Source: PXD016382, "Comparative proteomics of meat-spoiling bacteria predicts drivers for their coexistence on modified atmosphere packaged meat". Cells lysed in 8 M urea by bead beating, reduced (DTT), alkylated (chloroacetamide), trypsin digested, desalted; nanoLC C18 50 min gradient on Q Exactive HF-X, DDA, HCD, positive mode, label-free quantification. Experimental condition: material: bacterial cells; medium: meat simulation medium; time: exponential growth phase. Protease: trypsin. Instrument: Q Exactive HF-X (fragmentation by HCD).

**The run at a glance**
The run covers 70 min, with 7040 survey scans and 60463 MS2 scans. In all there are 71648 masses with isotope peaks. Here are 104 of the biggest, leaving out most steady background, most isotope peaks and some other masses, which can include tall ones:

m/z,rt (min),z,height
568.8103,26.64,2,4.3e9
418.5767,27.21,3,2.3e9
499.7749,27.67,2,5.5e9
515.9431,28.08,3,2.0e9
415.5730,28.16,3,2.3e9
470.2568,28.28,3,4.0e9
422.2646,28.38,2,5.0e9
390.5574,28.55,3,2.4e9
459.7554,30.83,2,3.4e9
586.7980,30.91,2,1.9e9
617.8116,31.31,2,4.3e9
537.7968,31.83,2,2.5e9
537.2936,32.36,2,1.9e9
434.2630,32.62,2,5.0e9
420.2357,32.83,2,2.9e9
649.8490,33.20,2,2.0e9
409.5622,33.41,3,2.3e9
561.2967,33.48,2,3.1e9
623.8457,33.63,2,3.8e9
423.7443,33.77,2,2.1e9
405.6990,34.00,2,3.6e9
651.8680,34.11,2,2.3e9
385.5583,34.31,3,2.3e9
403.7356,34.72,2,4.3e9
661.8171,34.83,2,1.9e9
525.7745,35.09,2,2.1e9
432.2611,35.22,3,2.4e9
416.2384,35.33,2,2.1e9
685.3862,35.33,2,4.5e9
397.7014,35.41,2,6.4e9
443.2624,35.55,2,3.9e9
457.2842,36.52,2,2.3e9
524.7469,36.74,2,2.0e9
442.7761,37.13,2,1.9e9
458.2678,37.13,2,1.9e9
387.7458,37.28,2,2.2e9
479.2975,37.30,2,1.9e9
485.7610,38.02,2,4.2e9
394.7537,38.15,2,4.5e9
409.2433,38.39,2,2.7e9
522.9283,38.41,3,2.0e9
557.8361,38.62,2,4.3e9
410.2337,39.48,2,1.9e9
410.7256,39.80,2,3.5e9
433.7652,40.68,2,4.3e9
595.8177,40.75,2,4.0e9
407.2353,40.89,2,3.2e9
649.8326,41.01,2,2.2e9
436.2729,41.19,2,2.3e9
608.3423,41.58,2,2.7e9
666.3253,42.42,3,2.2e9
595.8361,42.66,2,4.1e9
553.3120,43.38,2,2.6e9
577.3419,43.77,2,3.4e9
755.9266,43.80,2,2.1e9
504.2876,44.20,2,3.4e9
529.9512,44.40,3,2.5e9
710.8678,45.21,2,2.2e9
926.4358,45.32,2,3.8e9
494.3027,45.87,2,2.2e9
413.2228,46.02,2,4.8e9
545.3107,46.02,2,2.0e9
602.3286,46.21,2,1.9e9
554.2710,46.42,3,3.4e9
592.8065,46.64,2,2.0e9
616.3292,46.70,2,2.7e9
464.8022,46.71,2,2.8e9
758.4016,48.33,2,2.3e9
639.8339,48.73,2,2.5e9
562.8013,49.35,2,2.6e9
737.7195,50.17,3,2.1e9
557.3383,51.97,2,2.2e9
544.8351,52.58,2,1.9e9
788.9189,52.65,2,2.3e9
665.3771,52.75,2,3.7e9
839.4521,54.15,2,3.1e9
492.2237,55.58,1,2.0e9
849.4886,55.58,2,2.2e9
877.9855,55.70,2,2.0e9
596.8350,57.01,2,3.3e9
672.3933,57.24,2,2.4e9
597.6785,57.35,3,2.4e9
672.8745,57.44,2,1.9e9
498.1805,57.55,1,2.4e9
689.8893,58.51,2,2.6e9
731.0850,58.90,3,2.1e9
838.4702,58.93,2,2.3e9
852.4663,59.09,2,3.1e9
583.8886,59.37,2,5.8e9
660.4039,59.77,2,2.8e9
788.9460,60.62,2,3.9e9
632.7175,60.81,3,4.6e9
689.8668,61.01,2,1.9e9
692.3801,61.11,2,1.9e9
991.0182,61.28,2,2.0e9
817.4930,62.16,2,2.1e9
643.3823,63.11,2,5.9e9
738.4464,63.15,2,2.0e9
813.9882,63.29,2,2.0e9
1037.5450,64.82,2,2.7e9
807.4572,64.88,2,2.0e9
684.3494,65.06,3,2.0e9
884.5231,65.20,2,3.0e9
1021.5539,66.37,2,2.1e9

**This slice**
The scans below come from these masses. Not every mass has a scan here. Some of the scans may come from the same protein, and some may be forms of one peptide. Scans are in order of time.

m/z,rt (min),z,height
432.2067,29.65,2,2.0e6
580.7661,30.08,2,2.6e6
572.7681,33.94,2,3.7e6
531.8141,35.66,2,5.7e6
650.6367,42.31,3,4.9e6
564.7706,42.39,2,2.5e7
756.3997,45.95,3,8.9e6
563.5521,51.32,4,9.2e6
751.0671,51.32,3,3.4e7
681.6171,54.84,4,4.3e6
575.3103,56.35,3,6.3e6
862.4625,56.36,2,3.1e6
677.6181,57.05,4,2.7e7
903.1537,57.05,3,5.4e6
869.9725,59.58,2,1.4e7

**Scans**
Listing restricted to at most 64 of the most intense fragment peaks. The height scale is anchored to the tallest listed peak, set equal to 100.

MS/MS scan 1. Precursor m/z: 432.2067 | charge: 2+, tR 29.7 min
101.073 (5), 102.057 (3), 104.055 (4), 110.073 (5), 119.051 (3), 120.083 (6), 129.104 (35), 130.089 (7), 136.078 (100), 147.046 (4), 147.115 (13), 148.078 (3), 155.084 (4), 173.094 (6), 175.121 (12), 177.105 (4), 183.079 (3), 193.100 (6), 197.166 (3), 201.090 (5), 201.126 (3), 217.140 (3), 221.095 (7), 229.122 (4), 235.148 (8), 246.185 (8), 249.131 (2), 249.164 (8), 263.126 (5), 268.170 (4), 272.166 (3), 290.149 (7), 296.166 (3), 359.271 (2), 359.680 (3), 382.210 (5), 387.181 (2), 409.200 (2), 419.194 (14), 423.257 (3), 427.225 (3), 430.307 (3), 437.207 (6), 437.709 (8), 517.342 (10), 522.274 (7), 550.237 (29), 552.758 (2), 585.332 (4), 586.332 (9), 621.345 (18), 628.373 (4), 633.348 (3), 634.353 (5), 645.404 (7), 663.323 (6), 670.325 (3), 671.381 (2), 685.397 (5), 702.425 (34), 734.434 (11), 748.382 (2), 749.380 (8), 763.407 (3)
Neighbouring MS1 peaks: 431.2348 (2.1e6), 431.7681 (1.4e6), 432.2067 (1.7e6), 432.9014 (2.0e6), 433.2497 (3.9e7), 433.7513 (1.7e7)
Best hit: EAIMEDR
Posterior probability: 99%
From: Queuine tRNA-ribosyltransferase (tgt, A0A1D2LQ71)
Fragment annotation: 550.237 -> y4 | 419.194 -> y3 | 175.121 -> y1 | 290.149 -> y2 | 663.323 -> y5 | 173.094 -> a2 | 201.090 -> b2 | 104.055 -> M immonium | 183.079 -> b2-18 | 296.166 -> b3-18 | 102.057 -> a1

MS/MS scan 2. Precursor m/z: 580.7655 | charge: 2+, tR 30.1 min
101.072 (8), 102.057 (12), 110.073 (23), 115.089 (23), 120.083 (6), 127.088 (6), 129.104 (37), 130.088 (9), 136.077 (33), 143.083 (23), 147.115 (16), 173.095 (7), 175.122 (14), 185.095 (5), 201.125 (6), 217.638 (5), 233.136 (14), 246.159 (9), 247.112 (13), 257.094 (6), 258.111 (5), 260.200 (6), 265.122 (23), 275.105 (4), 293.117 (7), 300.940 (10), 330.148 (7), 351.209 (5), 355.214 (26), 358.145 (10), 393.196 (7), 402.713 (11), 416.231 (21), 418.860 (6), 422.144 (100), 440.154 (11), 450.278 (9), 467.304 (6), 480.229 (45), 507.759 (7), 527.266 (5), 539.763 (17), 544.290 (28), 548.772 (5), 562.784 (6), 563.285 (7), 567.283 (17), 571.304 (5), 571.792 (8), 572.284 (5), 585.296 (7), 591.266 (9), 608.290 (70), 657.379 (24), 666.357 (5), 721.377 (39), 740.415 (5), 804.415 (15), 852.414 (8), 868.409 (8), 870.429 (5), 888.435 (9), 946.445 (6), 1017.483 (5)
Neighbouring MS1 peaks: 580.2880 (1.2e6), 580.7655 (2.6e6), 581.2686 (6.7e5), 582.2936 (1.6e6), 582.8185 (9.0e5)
Best hit: EYM(ox)IQSM(ox)AR
Posterior probability: 99%
From: Queuine tRNA-ribosyltransferase (tgt, A0A1D2LQ71)
Fragment annotation: 422.144 -> b3-18 | 608.290 -> y5 | 480.229 -> y4 | 721.377 -> y6 | 136.077 -> Y immonium | 544.290 -> y5-64 | 657.379 -> y6-64 | 265.122 -> a2 | 416.231 -> y4-64 | 804.415 -> y7-64 | 175.122 -> y1 | 102.057 -> a1 | 440.154 -> b3 | 591.266 -> y5-17 | 246.159 -> y2 | 868.409 -> y7 | 101.072 -> Q immonium | 293.117 -> b2 | 393.196 -> y3 | 275.105 -> b2-18

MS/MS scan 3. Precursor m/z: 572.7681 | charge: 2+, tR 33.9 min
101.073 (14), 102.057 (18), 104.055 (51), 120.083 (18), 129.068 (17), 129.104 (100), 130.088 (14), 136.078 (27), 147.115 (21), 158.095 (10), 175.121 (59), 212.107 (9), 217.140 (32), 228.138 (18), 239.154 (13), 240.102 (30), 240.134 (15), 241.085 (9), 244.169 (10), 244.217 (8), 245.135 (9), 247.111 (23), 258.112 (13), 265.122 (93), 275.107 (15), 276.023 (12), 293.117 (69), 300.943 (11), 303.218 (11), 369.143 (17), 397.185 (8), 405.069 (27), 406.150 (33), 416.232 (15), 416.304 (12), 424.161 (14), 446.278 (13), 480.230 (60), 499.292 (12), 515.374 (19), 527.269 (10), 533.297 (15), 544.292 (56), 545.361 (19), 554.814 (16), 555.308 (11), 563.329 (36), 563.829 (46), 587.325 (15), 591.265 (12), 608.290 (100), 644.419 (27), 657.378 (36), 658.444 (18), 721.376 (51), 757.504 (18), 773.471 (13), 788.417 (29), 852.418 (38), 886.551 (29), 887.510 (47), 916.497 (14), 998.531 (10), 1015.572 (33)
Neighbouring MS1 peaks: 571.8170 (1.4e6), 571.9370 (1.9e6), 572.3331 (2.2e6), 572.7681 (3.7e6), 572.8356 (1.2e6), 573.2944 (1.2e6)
Relative to scan 2, this peptide measures about 15.99 Da lighter. Shared peaks include scan 2's b2, y1, y4, y5 and y6. Shifted by that mass: scan 2's b3 to 424.161, y7 to 852.418.
Best hit: EYMIQSM(ox)AR
Posterior probability: 99%
From: Queuine tRNA-ribosyltransferase (tgt, A0A1D2LQ71)
Fragment annotation: 608.290 -> y5 | 265.122 -> a2 | 293.117 -> b2 | 480.230 -> y4 | 175.121 -> y1 | 544.292 -> y5-64 | 721.376 -> y6 | 104.055 -> M immonium | 852.418 -> y7 | 657.378 -> y6-64 | 406.150 -> b3-18 | 788.417 -> y7-64 | 136.078 -> Y immonium | 102.057 -> a1 | 275.107 -> b2-18 | 416.232 -> y4-64 | 424.161 -> b3 | 101.073 -> Q immonium | 591.265 -> y5-17 | 158.095 -> y1-17

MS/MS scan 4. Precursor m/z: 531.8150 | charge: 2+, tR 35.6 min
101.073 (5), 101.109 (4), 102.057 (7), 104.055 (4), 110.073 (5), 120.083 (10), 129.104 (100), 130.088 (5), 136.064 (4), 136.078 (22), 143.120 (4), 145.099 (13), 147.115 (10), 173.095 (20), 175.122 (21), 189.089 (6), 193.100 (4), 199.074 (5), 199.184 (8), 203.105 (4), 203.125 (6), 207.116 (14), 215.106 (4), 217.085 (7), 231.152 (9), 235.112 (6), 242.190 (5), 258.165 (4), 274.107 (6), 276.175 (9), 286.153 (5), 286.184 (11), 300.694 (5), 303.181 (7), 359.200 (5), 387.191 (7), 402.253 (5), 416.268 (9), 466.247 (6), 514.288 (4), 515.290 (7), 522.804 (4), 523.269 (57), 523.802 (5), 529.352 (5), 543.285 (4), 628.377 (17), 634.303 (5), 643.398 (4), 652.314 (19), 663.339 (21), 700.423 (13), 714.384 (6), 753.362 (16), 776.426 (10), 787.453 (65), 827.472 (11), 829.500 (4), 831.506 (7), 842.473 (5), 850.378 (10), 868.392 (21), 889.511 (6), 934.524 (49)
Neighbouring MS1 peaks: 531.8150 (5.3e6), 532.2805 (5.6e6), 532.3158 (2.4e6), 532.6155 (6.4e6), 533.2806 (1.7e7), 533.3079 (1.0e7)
Best hit: KFSGNIALGR
Posterior probability: 99%
From: diacetyl reductase [(S)-acetoin forming] (butA, A0A2X0Q8Y0)
Fragment annotation: 787.453 -> y8 | 934.524 -> y9 | 175.122 -> y1 | 700.423 -> y7 | 120.083 -> F immonium | 416.268 -> y4 | 276.175 -> b2 | 529.352 -> y5 | 258.165 -> b2-18 | 101.109 -> a1 | 522.804 -> parent-18(2+) | 643.398 -> y6
Likely interfering peptide: LKSEGLVDTEGYQR, charge 3, m/z 532.28; its peaks: 242.190 -> b2 | 303.181 -> y2 | 466.247 -> y3 | 515.290 -> b5 | 523.269 -> y4 | 628.377 -> b6 | 652.314 -> y5 | 753.362 -> y6 | 842.473 -> b8 | 868.392 -> y7

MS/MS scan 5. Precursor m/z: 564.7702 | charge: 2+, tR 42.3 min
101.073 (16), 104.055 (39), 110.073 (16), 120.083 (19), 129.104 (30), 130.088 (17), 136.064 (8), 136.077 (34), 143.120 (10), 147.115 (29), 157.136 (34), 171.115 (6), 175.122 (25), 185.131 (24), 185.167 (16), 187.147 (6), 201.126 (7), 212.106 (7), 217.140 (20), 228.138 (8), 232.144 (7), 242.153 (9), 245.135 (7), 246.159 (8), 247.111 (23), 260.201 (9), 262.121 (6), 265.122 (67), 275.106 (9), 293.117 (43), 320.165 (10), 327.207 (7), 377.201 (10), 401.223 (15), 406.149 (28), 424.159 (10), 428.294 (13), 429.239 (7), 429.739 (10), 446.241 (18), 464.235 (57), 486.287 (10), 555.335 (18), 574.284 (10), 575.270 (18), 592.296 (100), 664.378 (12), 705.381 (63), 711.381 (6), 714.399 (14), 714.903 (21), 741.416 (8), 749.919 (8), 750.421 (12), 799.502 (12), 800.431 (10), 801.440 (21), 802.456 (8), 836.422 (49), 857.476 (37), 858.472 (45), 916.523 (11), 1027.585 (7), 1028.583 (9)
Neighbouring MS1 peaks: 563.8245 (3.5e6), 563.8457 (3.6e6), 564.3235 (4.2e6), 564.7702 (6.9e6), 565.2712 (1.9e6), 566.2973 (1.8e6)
Relative to scan 3, this peptide measures about 16.00 Da lighter. The peaks in common include that scan's b2, b3 and y1. Moved by the same mass: that scan's y4 to 464.235, y5 to 592.296, y6 to 705.381, y7 to 836.422.
Best hit: EYMIQSMAR
Posterior probability: 99%
From: Queuine tRNA-ribosyltransferase (tgt, A0A1D2LQ71)
Fragment annotation: 592.296 -> y5 | 265.122 -> a2 | 705.381 -> y6 | 464.235 -> y4 | 836.422 -> y7 | 293.117 -> b2 | 104.055 -> M immonium | 136.077 -> Y immonium | 406.149 -> b3-18 | 175.122 -> y1 | 217.140 -> internal MI-28 | 575.270 -> y5-17 | 101.073 -> Q immonium | 574.284 -> y5-18 | 377.201 -> y3 | 424.159 -> b3 | 242.153 -> internal IQ | 275.106 -> b2-18 | 246.159 -> y2 | 245.135 -> internal MI

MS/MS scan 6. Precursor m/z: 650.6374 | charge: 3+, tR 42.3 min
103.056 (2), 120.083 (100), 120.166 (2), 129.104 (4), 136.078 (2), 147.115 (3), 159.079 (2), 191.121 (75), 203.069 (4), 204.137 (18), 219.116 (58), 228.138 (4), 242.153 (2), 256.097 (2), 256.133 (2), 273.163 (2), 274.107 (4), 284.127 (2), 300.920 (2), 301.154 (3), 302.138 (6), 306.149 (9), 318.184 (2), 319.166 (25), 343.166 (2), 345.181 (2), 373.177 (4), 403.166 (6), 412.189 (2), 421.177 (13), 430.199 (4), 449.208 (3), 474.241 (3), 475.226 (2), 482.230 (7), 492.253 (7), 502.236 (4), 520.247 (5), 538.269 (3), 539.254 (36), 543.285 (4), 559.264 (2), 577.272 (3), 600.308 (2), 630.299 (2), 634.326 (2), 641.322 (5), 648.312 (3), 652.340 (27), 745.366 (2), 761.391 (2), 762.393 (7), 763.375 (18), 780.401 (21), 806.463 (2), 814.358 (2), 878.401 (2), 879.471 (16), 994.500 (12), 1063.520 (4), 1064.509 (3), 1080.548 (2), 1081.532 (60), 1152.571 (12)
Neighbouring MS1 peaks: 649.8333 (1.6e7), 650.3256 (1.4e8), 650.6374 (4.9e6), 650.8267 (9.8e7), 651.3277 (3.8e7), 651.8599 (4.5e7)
Best hit: EEFFEQYGYNKENPR
Posterior probability: 60%
From: Queuine tRNA-ribosyltransferase (tgt, A0A1D2LQ71), if the peptide is right
Fragment annotation: 120.083 -> F immonium | 136.078 -> Y immonium

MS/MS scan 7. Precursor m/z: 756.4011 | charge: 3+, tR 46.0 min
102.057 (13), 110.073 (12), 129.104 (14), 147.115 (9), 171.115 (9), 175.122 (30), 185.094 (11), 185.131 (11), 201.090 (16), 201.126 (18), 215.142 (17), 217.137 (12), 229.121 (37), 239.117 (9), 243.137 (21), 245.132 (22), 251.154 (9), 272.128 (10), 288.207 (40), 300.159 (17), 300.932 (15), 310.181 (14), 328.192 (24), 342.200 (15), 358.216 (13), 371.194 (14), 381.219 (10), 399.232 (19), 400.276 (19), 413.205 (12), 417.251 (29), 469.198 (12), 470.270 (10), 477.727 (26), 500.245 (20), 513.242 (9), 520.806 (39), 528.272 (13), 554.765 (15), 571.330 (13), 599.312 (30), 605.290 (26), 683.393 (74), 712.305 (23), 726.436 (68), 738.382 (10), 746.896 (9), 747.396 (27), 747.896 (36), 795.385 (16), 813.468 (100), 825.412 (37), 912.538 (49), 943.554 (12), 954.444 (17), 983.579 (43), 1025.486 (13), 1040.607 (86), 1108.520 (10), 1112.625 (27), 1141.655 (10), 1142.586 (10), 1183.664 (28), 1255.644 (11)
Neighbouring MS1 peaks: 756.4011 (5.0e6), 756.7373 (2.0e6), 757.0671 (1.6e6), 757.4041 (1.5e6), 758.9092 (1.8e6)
Best hit: HLM(ox)NEALEATTPFLPADKPR
Posterior probability: 99%
From: Queuine tRNA-ribosyltransferase (tgt, A0A1D2LQ71)
Fragment annotation: 1040.607 -> y9 | 683.393 -> y6 | 520.806 -> y9(2+) | 825.412 -> b7 | 175.122 -> y1 | 477.727 -> b8(2+) | 605.290 -> b11-18(2+) | 400.276 -> y3 | 300.159 -> internal TTP | 954.444 -> b8 | 554.765 -> b10-18(2+) | 342.200 -> y6(2+) | 1025.486 -> b9 | 102.057 -> E immonium | 571.330 -> y10(2+) | 358.216 -> internal PFL | 110.073 -> H immonium | 943.554 -> y8 | 413.205 -> b7(2+) | 1141.655 -> y10 | 1108.520 -> b10-18 | 513.242 -> b9(2+) | 251.154 -> b2
Likely interfering peptide: EVVAEAVSPAAAAAVR, charge 2, m/z 755.92; its peaks: 229.121 -> b2 | 328.192 -> b3 | 399.232 -> b4 | 528.272 -> b5 | 599.312 -> b6 | 726.436 -> y8 | 813.468 -> y9 | 912.538 -> y10 | 983.579 -> y11 | 1112.625 -> y12 | 1183.664 -> y13

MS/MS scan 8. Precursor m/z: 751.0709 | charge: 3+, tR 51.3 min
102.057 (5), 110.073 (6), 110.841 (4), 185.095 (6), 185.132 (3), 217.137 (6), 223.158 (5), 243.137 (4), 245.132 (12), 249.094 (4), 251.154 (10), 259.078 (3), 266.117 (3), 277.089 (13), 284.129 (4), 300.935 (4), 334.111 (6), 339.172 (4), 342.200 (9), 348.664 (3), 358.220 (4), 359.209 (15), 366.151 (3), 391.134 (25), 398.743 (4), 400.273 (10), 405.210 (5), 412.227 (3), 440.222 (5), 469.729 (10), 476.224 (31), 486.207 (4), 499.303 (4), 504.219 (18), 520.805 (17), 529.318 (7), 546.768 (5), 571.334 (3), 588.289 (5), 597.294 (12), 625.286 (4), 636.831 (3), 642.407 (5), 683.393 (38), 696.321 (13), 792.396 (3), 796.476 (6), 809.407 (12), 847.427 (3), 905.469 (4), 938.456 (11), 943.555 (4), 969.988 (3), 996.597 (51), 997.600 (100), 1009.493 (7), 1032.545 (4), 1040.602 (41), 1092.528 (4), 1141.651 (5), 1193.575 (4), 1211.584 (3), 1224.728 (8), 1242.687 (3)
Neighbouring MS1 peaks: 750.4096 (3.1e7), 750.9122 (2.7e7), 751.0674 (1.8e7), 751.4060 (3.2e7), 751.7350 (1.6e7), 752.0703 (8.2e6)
Against scan 7, the neutral mass is about 15.99 Da lighter. Recurring here: scan 7's y3, y6, y6(2+), y8, y9, y9(2+), y10 and y10(2+). Moved by the same mass, divided by the ion's charge: that scan's b7 to 809.407, b7(2+) to 405.210, b8 to 938.456, b8(2+) to 469.729, b9 to 1009.493.
Best hit: HLMNEALEATTPFLPADKPR
Posterior probability: 99%
From: Queuine tRNA-ribosyltransferase (tgt, A0A1D2LQ71)
Fragment annotation: 1040.602 -> y9 | 683.393 -> y6 | 520.805 -> y9(2+) | 696.321 -> b6 | 597.294 -> b11-18(2+) | 809.407 -> b7 | 938.456 -> b8 | 400.273 -> y3 | 251.154 -> b2 | 469.729 -> b8(2+) | 342.200 -> y6(2+) | 1009.493 -> b9 | 110.073 -> H immonium | 796.476 -> y7 | 546.768 -> b10-18(2+) | 1141.651 -> y10 | 223.158 -> a2 | 102.057 -> E immonium | 405.210 -> b7(2+) | 943.555 -> y8 | 1092.528 -> b10-18 | 284.129 -> internal PAD | 1193.575 -> b11-18 | 398.743 -> y7(2+) | 358.220 -> internal PFL | 625.286 -> b5 | 412.227 -> internal PADK | 1211.584 -> b11 | 348.664 -> b6(2+) | 1242.687 -> y11 | 571.334 -> y10(2+)

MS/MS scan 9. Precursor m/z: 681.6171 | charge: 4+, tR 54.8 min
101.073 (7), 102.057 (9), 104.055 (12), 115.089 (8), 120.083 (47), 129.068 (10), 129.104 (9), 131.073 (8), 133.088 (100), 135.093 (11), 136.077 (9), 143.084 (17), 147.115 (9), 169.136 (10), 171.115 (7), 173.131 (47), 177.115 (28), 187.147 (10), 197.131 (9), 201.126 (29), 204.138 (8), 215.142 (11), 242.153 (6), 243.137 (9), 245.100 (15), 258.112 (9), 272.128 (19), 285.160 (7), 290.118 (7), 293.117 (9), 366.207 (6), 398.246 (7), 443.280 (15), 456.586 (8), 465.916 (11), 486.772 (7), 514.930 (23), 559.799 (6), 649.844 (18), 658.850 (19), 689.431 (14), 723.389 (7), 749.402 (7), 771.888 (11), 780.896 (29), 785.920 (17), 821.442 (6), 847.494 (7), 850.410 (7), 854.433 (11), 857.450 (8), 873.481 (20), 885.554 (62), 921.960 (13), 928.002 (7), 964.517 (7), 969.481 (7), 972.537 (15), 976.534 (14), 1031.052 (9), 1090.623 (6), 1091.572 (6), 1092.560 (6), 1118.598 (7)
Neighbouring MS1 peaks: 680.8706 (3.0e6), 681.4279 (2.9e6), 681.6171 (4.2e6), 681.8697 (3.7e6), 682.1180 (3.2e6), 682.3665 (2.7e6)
Best hit: AGIIHTPHGSFPTPM(ox)FMPVGTLATVK
Posterior probability: 90%
From: Queuine tRNA-ribosyltransferase (tgt, A0A1D2LQ71)
Fragment annotation: 885.554 -> y9 | 120.083 -> F immonium | 780.896 -> b15(2+) | 201.126 -> y4-17(2+) | 658.850 -> b13(2+) | 649.844 -> b13-18(2+) | 443.280 -> y9(2+) | 689.431 -> y7 | 104.055 -> M immonium | 771.888 -> b15-18(2+) | 854.433 -> b16(2+) | 129.068 -> b2 | 129.104 -> y1-18 | 147.115 -> y1 | 101.073 -> a2 | 1118.598 -> b11 | 242.153 -> b3 | 559.799 -> b11(2+)

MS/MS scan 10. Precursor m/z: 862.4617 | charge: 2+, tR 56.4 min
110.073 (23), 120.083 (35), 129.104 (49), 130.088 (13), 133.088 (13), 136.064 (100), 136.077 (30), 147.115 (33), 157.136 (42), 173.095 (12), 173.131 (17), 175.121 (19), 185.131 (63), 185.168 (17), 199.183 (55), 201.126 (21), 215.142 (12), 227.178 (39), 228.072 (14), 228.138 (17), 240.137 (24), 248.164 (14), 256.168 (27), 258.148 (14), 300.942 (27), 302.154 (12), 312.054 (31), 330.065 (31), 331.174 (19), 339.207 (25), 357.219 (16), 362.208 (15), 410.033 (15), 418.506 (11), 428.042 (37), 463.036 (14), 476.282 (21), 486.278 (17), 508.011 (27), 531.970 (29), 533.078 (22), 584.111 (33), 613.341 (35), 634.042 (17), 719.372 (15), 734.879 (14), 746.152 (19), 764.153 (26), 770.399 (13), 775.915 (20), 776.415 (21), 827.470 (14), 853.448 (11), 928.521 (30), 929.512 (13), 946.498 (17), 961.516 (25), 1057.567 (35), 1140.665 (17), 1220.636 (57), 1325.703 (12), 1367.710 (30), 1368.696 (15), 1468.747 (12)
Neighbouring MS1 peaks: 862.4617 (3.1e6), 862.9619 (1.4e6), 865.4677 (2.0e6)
Best hit: ALATFYETTIHDLTK
Posterior probability: 99%
From: HTH-type transcriptional regulator Xre (BTBSAS_50015, A0A1D2KM75)
Fragment annotation: 185.131 -> b2 | 1220.636 -> y10 | 129.104 -> y1-18 | 157.136 -> a2 | 1057.567 -> y9 | 120.083 -> F immonium | 613.341 -> y5 | 147.115 -> y1 | 1367.710 -> y11 | 928.521 -> y8 | 136.077 -> Y immonium | 256.168 -> b3 | 339.207 -> b4-18 | 110.073 -> H immonium | 476.282 -> y4 | 486.278 -> b5-18 | 357.219 -> b4 | 734.879 -> y12(2+) | 248.164 -> y2 | 827.470 -> y7 | 770.399 -> y13(2+) | 130.088 -> y1-17 | 1468.747 -> y12 | 853.448 -> parent-18(2+)

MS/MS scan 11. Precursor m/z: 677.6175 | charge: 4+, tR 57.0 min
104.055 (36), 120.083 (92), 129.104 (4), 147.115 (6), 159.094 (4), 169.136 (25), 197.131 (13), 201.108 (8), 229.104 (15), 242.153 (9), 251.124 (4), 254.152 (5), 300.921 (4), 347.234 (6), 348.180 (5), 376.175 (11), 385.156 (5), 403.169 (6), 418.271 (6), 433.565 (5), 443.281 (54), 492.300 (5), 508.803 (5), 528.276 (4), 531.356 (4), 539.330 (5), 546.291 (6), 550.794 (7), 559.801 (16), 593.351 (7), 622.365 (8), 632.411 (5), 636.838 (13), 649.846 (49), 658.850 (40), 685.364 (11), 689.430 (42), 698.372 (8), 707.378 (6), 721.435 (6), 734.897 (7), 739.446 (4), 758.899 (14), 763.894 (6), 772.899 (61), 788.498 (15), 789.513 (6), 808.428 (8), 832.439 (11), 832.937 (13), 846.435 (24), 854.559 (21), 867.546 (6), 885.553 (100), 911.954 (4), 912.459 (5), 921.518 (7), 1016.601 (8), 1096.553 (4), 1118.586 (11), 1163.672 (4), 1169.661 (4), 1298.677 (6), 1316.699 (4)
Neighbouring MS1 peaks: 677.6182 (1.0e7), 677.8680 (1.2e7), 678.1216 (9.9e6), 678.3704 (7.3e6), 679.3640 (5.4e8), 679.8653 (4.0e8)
Compared with scan 9, the neutral mass is about 16.00 Da lighter. Shared peaks include scan 9's b3, b11, b11(2+), b13(2+), y1, y7, y9 and y9(2+). Shifted by that mass, divided by the ion's charge: that scan's b15(2+) to 772.899, b16(2+) to 846.435.
Best hit: AGIIHTPHGSFPTPMFMPVGTLATVK
Posterior probability: 99%
From: Queuine tRNA-ribosyltransferase (tgt, A0A1D2LQ71)
Fragment annotation: 885.553 -> y9 | 120.083 -> F immonium | 772.899 -> b15(2+) | 443.281 -> y9(2+) | 649.846 -> b13-18(2+) | 689.430 -> y7 | 658.850 -> b13(2+) | 104.055 -> M immonium | 169.136 -> internal PV-28 | 846.435 -> b16(2+) | 559.801 -> b11(2+) | 229.104 -> internal PM | 788.498 -> y8 | 197.131 -> internal PV | 1118.586 -> b11 | 376.175 -> internal PMF | 242.153 -> b3 | 201.108 -> internal PM-28 | 698.372 -> b14-18(2+) | 1016.601 -> y10 | 550.794 -> b11-18(2+) | 593.351 -> b6 | 418.271 -> y4 | 867.546 -> y9-18 | 147.115 -> y1 | 707.378 -> b14(2+) | 347.234 -> y3 | 1298.677 -> b13-18 | 763.894 -> b15-18(2+) | 492.300 -> b5 | 508.803 -> y10(2+) | 254.152 -> internal PVG | 912.459 -> b17(2+) M+1 | 539.330 -> internal PVGTLA | 632.411 -> y6 | 129.104 -> y1-18 | 1316.699 -> b13 | 1163.672 -> y11 | 531.356 -> y5 | 911.954 -> b17(2+)

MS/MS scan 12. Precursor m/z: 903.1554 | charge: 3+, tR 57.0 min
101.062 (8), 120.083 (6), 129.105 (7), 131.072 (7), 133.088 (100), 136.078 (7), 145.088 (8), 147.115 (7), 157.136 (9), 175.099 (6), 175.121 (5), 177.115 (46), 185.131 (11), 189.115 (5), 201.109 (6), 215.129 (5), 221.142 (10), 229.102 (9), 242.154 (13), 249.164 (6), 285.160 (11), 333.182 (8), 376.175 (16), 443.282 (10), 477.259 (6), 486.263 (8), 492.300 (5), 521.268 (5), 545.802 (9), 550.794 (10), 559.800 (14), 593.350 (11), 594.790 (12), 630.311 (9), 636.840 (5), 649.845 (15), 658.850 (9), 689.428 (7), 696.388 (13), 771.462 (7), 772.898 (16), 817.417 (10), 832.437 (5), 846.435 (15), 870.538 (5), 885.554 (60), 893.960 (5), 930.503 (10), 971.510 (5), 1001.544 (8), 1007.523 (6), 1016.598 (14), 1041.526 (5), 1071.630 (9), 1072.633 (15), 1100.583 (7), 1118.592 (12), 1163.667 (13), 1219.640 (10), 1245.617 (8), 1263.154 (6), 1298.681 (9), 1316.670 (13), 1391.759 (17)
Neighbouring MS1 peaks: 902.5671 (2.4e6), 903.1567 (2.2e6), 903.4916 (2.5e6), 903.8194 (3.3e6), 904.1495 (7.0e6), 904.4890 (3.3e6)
Same neutral mass as scan 11, in a different charge state and at about the same time. Recurring here: that scan's b15(2+), b16(2+), y1, y7, y9, y9(2+), y10 and y11.
Best hit: AGIIHTPHGSFPTPMFMPVGTLATVK
Posterior probability: 90%
From: Queuine tRNA-ribosyltransferase (tgt, A0A1D2LQ71)
Fragment annotation: 885.554 -> y9 | 1391.759 -> y13 | 376.175 -> internal PMF | 772.898 -> b15(2+) | 649.845 -> b13-18(2+) | 846.435 -> b16(2+) | 559.800 -> b11(2+) | 1016.598 -> y10 | 1163.667 -> y11 | 696.388 -> y13(2+) | 242.154 -> b3 | 1118.592 -> b11 | 593.350 -> b6 | 185.131 -> internal LA | 550.794 -> b11-18(2+) | 443.282 -> y9(2+) | 658.850 -> b13(2+) | 229.102 -> internal PM | 1298.681 -> b13-18 | 157.136 -> internal LA-28 | 486.263 -> b10(2+) | 147.115 -> y1 | 689.428 -> y7 | 129.105 -> y1-18 | 1100.583 -> b11-18 | 120.083 -> F immonium | 201.109 -> internal PM-28 | 477.259 -> b10-18(2+) | 492.300 -> b5

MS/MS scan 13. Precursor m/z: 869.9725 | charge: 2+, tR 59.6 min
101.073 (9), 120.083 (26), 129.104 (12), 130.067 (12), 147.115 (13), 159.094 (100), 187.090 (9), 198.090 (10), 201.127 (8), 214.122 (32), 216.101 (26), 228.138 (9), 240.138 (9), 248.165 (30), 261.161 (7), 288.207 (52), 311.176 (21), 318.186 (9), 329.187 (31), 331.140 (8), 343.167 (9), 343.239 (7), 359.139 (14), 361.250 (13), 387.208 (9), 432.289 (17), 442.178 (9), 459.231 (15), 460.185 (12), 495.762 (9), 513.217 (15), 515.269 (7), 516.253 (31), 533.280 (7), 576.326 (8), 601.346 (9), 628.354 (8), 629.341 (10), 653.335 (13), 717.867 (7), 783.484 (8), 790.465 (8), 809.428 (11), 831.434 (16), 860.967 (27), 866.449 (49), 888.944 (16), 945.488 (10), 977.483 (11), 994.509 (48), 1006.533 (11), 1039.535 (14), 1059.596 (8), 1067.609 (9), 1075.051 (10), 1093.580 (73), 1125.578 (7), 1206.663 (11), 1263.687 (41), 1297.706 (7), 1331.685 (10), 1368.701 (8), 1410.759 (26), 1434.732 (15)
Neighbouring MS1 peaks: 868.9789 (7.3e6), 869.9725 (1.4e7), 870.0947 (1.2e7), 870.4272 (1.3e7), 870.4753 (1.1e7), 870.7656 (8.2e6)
Best hit: QSLFGIVQGGVYSDLR
Posterior probability: 99%
From: Queuine tRNA-ribosyltransferase (tgt, A0A1D2LQ71)
Fragment annotation: 1093.580 -> y10 | 288.207 -> y2 | 866.449 -> y8 | 994.509 -> y9 | 1263.687 -> y12 | 214.122 -> internal GGV | 516.253 -> b5-17 | 329.187 -> b3 | 860.967 -> parent-18(2+) | 216.101 -> b2 | 120.083 -> F immonium | 1410.759 -> y13 | 311.176 -> b3-18 | 459.231 -> b4-17 | 653.335 -> y5 | 1206.663 -> y11 | 809.428 -> y7 | 977.483 -> y9-17 | 198.090 -> b2-18 | 629.341 -> b6-17 | 101.073 -> a1 | 318.186 -> internal LFG | 228.138 -> internal VQ | 628.354 -> b6-18 | 201.127 -> internal SL | 533.280 -> b5 | 515.269 -> b5-18 | 261.161 -> internal LF

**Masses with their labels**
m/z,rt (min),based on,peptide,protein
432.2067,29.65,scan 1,EAIMEDR,tgt
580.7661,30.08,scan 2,EYM(ox)IQSM(ox)AR,tgt
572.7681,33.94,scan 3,EYMIQSM(ox)AR,tgt
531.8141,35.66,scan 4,KFSGNIALGR,butA
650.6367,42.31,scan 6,EEFFEQYGYNKENPR (uncertain),"tgt, if the peptide is right"
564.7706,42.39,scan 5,EYMIQSMAR,tgt
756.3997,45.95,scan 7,HLM(ox)NEALEATTPFLPADKPR,tgt
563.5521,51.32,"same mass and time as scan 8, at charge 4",HLMNEALEATTPFLPADKPR,tgt
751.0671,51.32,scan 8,HLMNEALEATTPFLPADKPR,tgt
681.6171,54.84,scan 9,AGIIHTPHGSFPTPM(ox)FMPVGTLATVK,tgt
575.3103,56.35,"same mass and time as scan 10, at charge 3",ALATFYETTIHDLTK,HTH-type transcriptional regulator Xre (A0A1D2KM75)
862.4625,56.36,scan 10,ALATFYETTIHDLTK,HTH-type transcriptional regulator Xre (A0A1D2KM75)
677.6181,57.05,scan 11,AGIIHTPHGSFPTPMFMPVGTLATVK,tgt
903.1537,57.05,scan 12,AGIIHTPHGSFPTPMFMPVGTLATVK,tgt
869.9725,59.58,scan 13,QSLFGIVQGGVYSDLR,tgt

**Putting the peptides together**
- Scans 1, 2, 3, 5, 7, 8, 9, 11, 12 and 13: 5 peptides of Queuine tRNA-ribosyltransferase (tgt, A0A1D2LQ71). These scans cover residues 20-45, 159-167, 185-200, 227-246 and 352-358 of its 380 residues. Scan 6 may belong here too.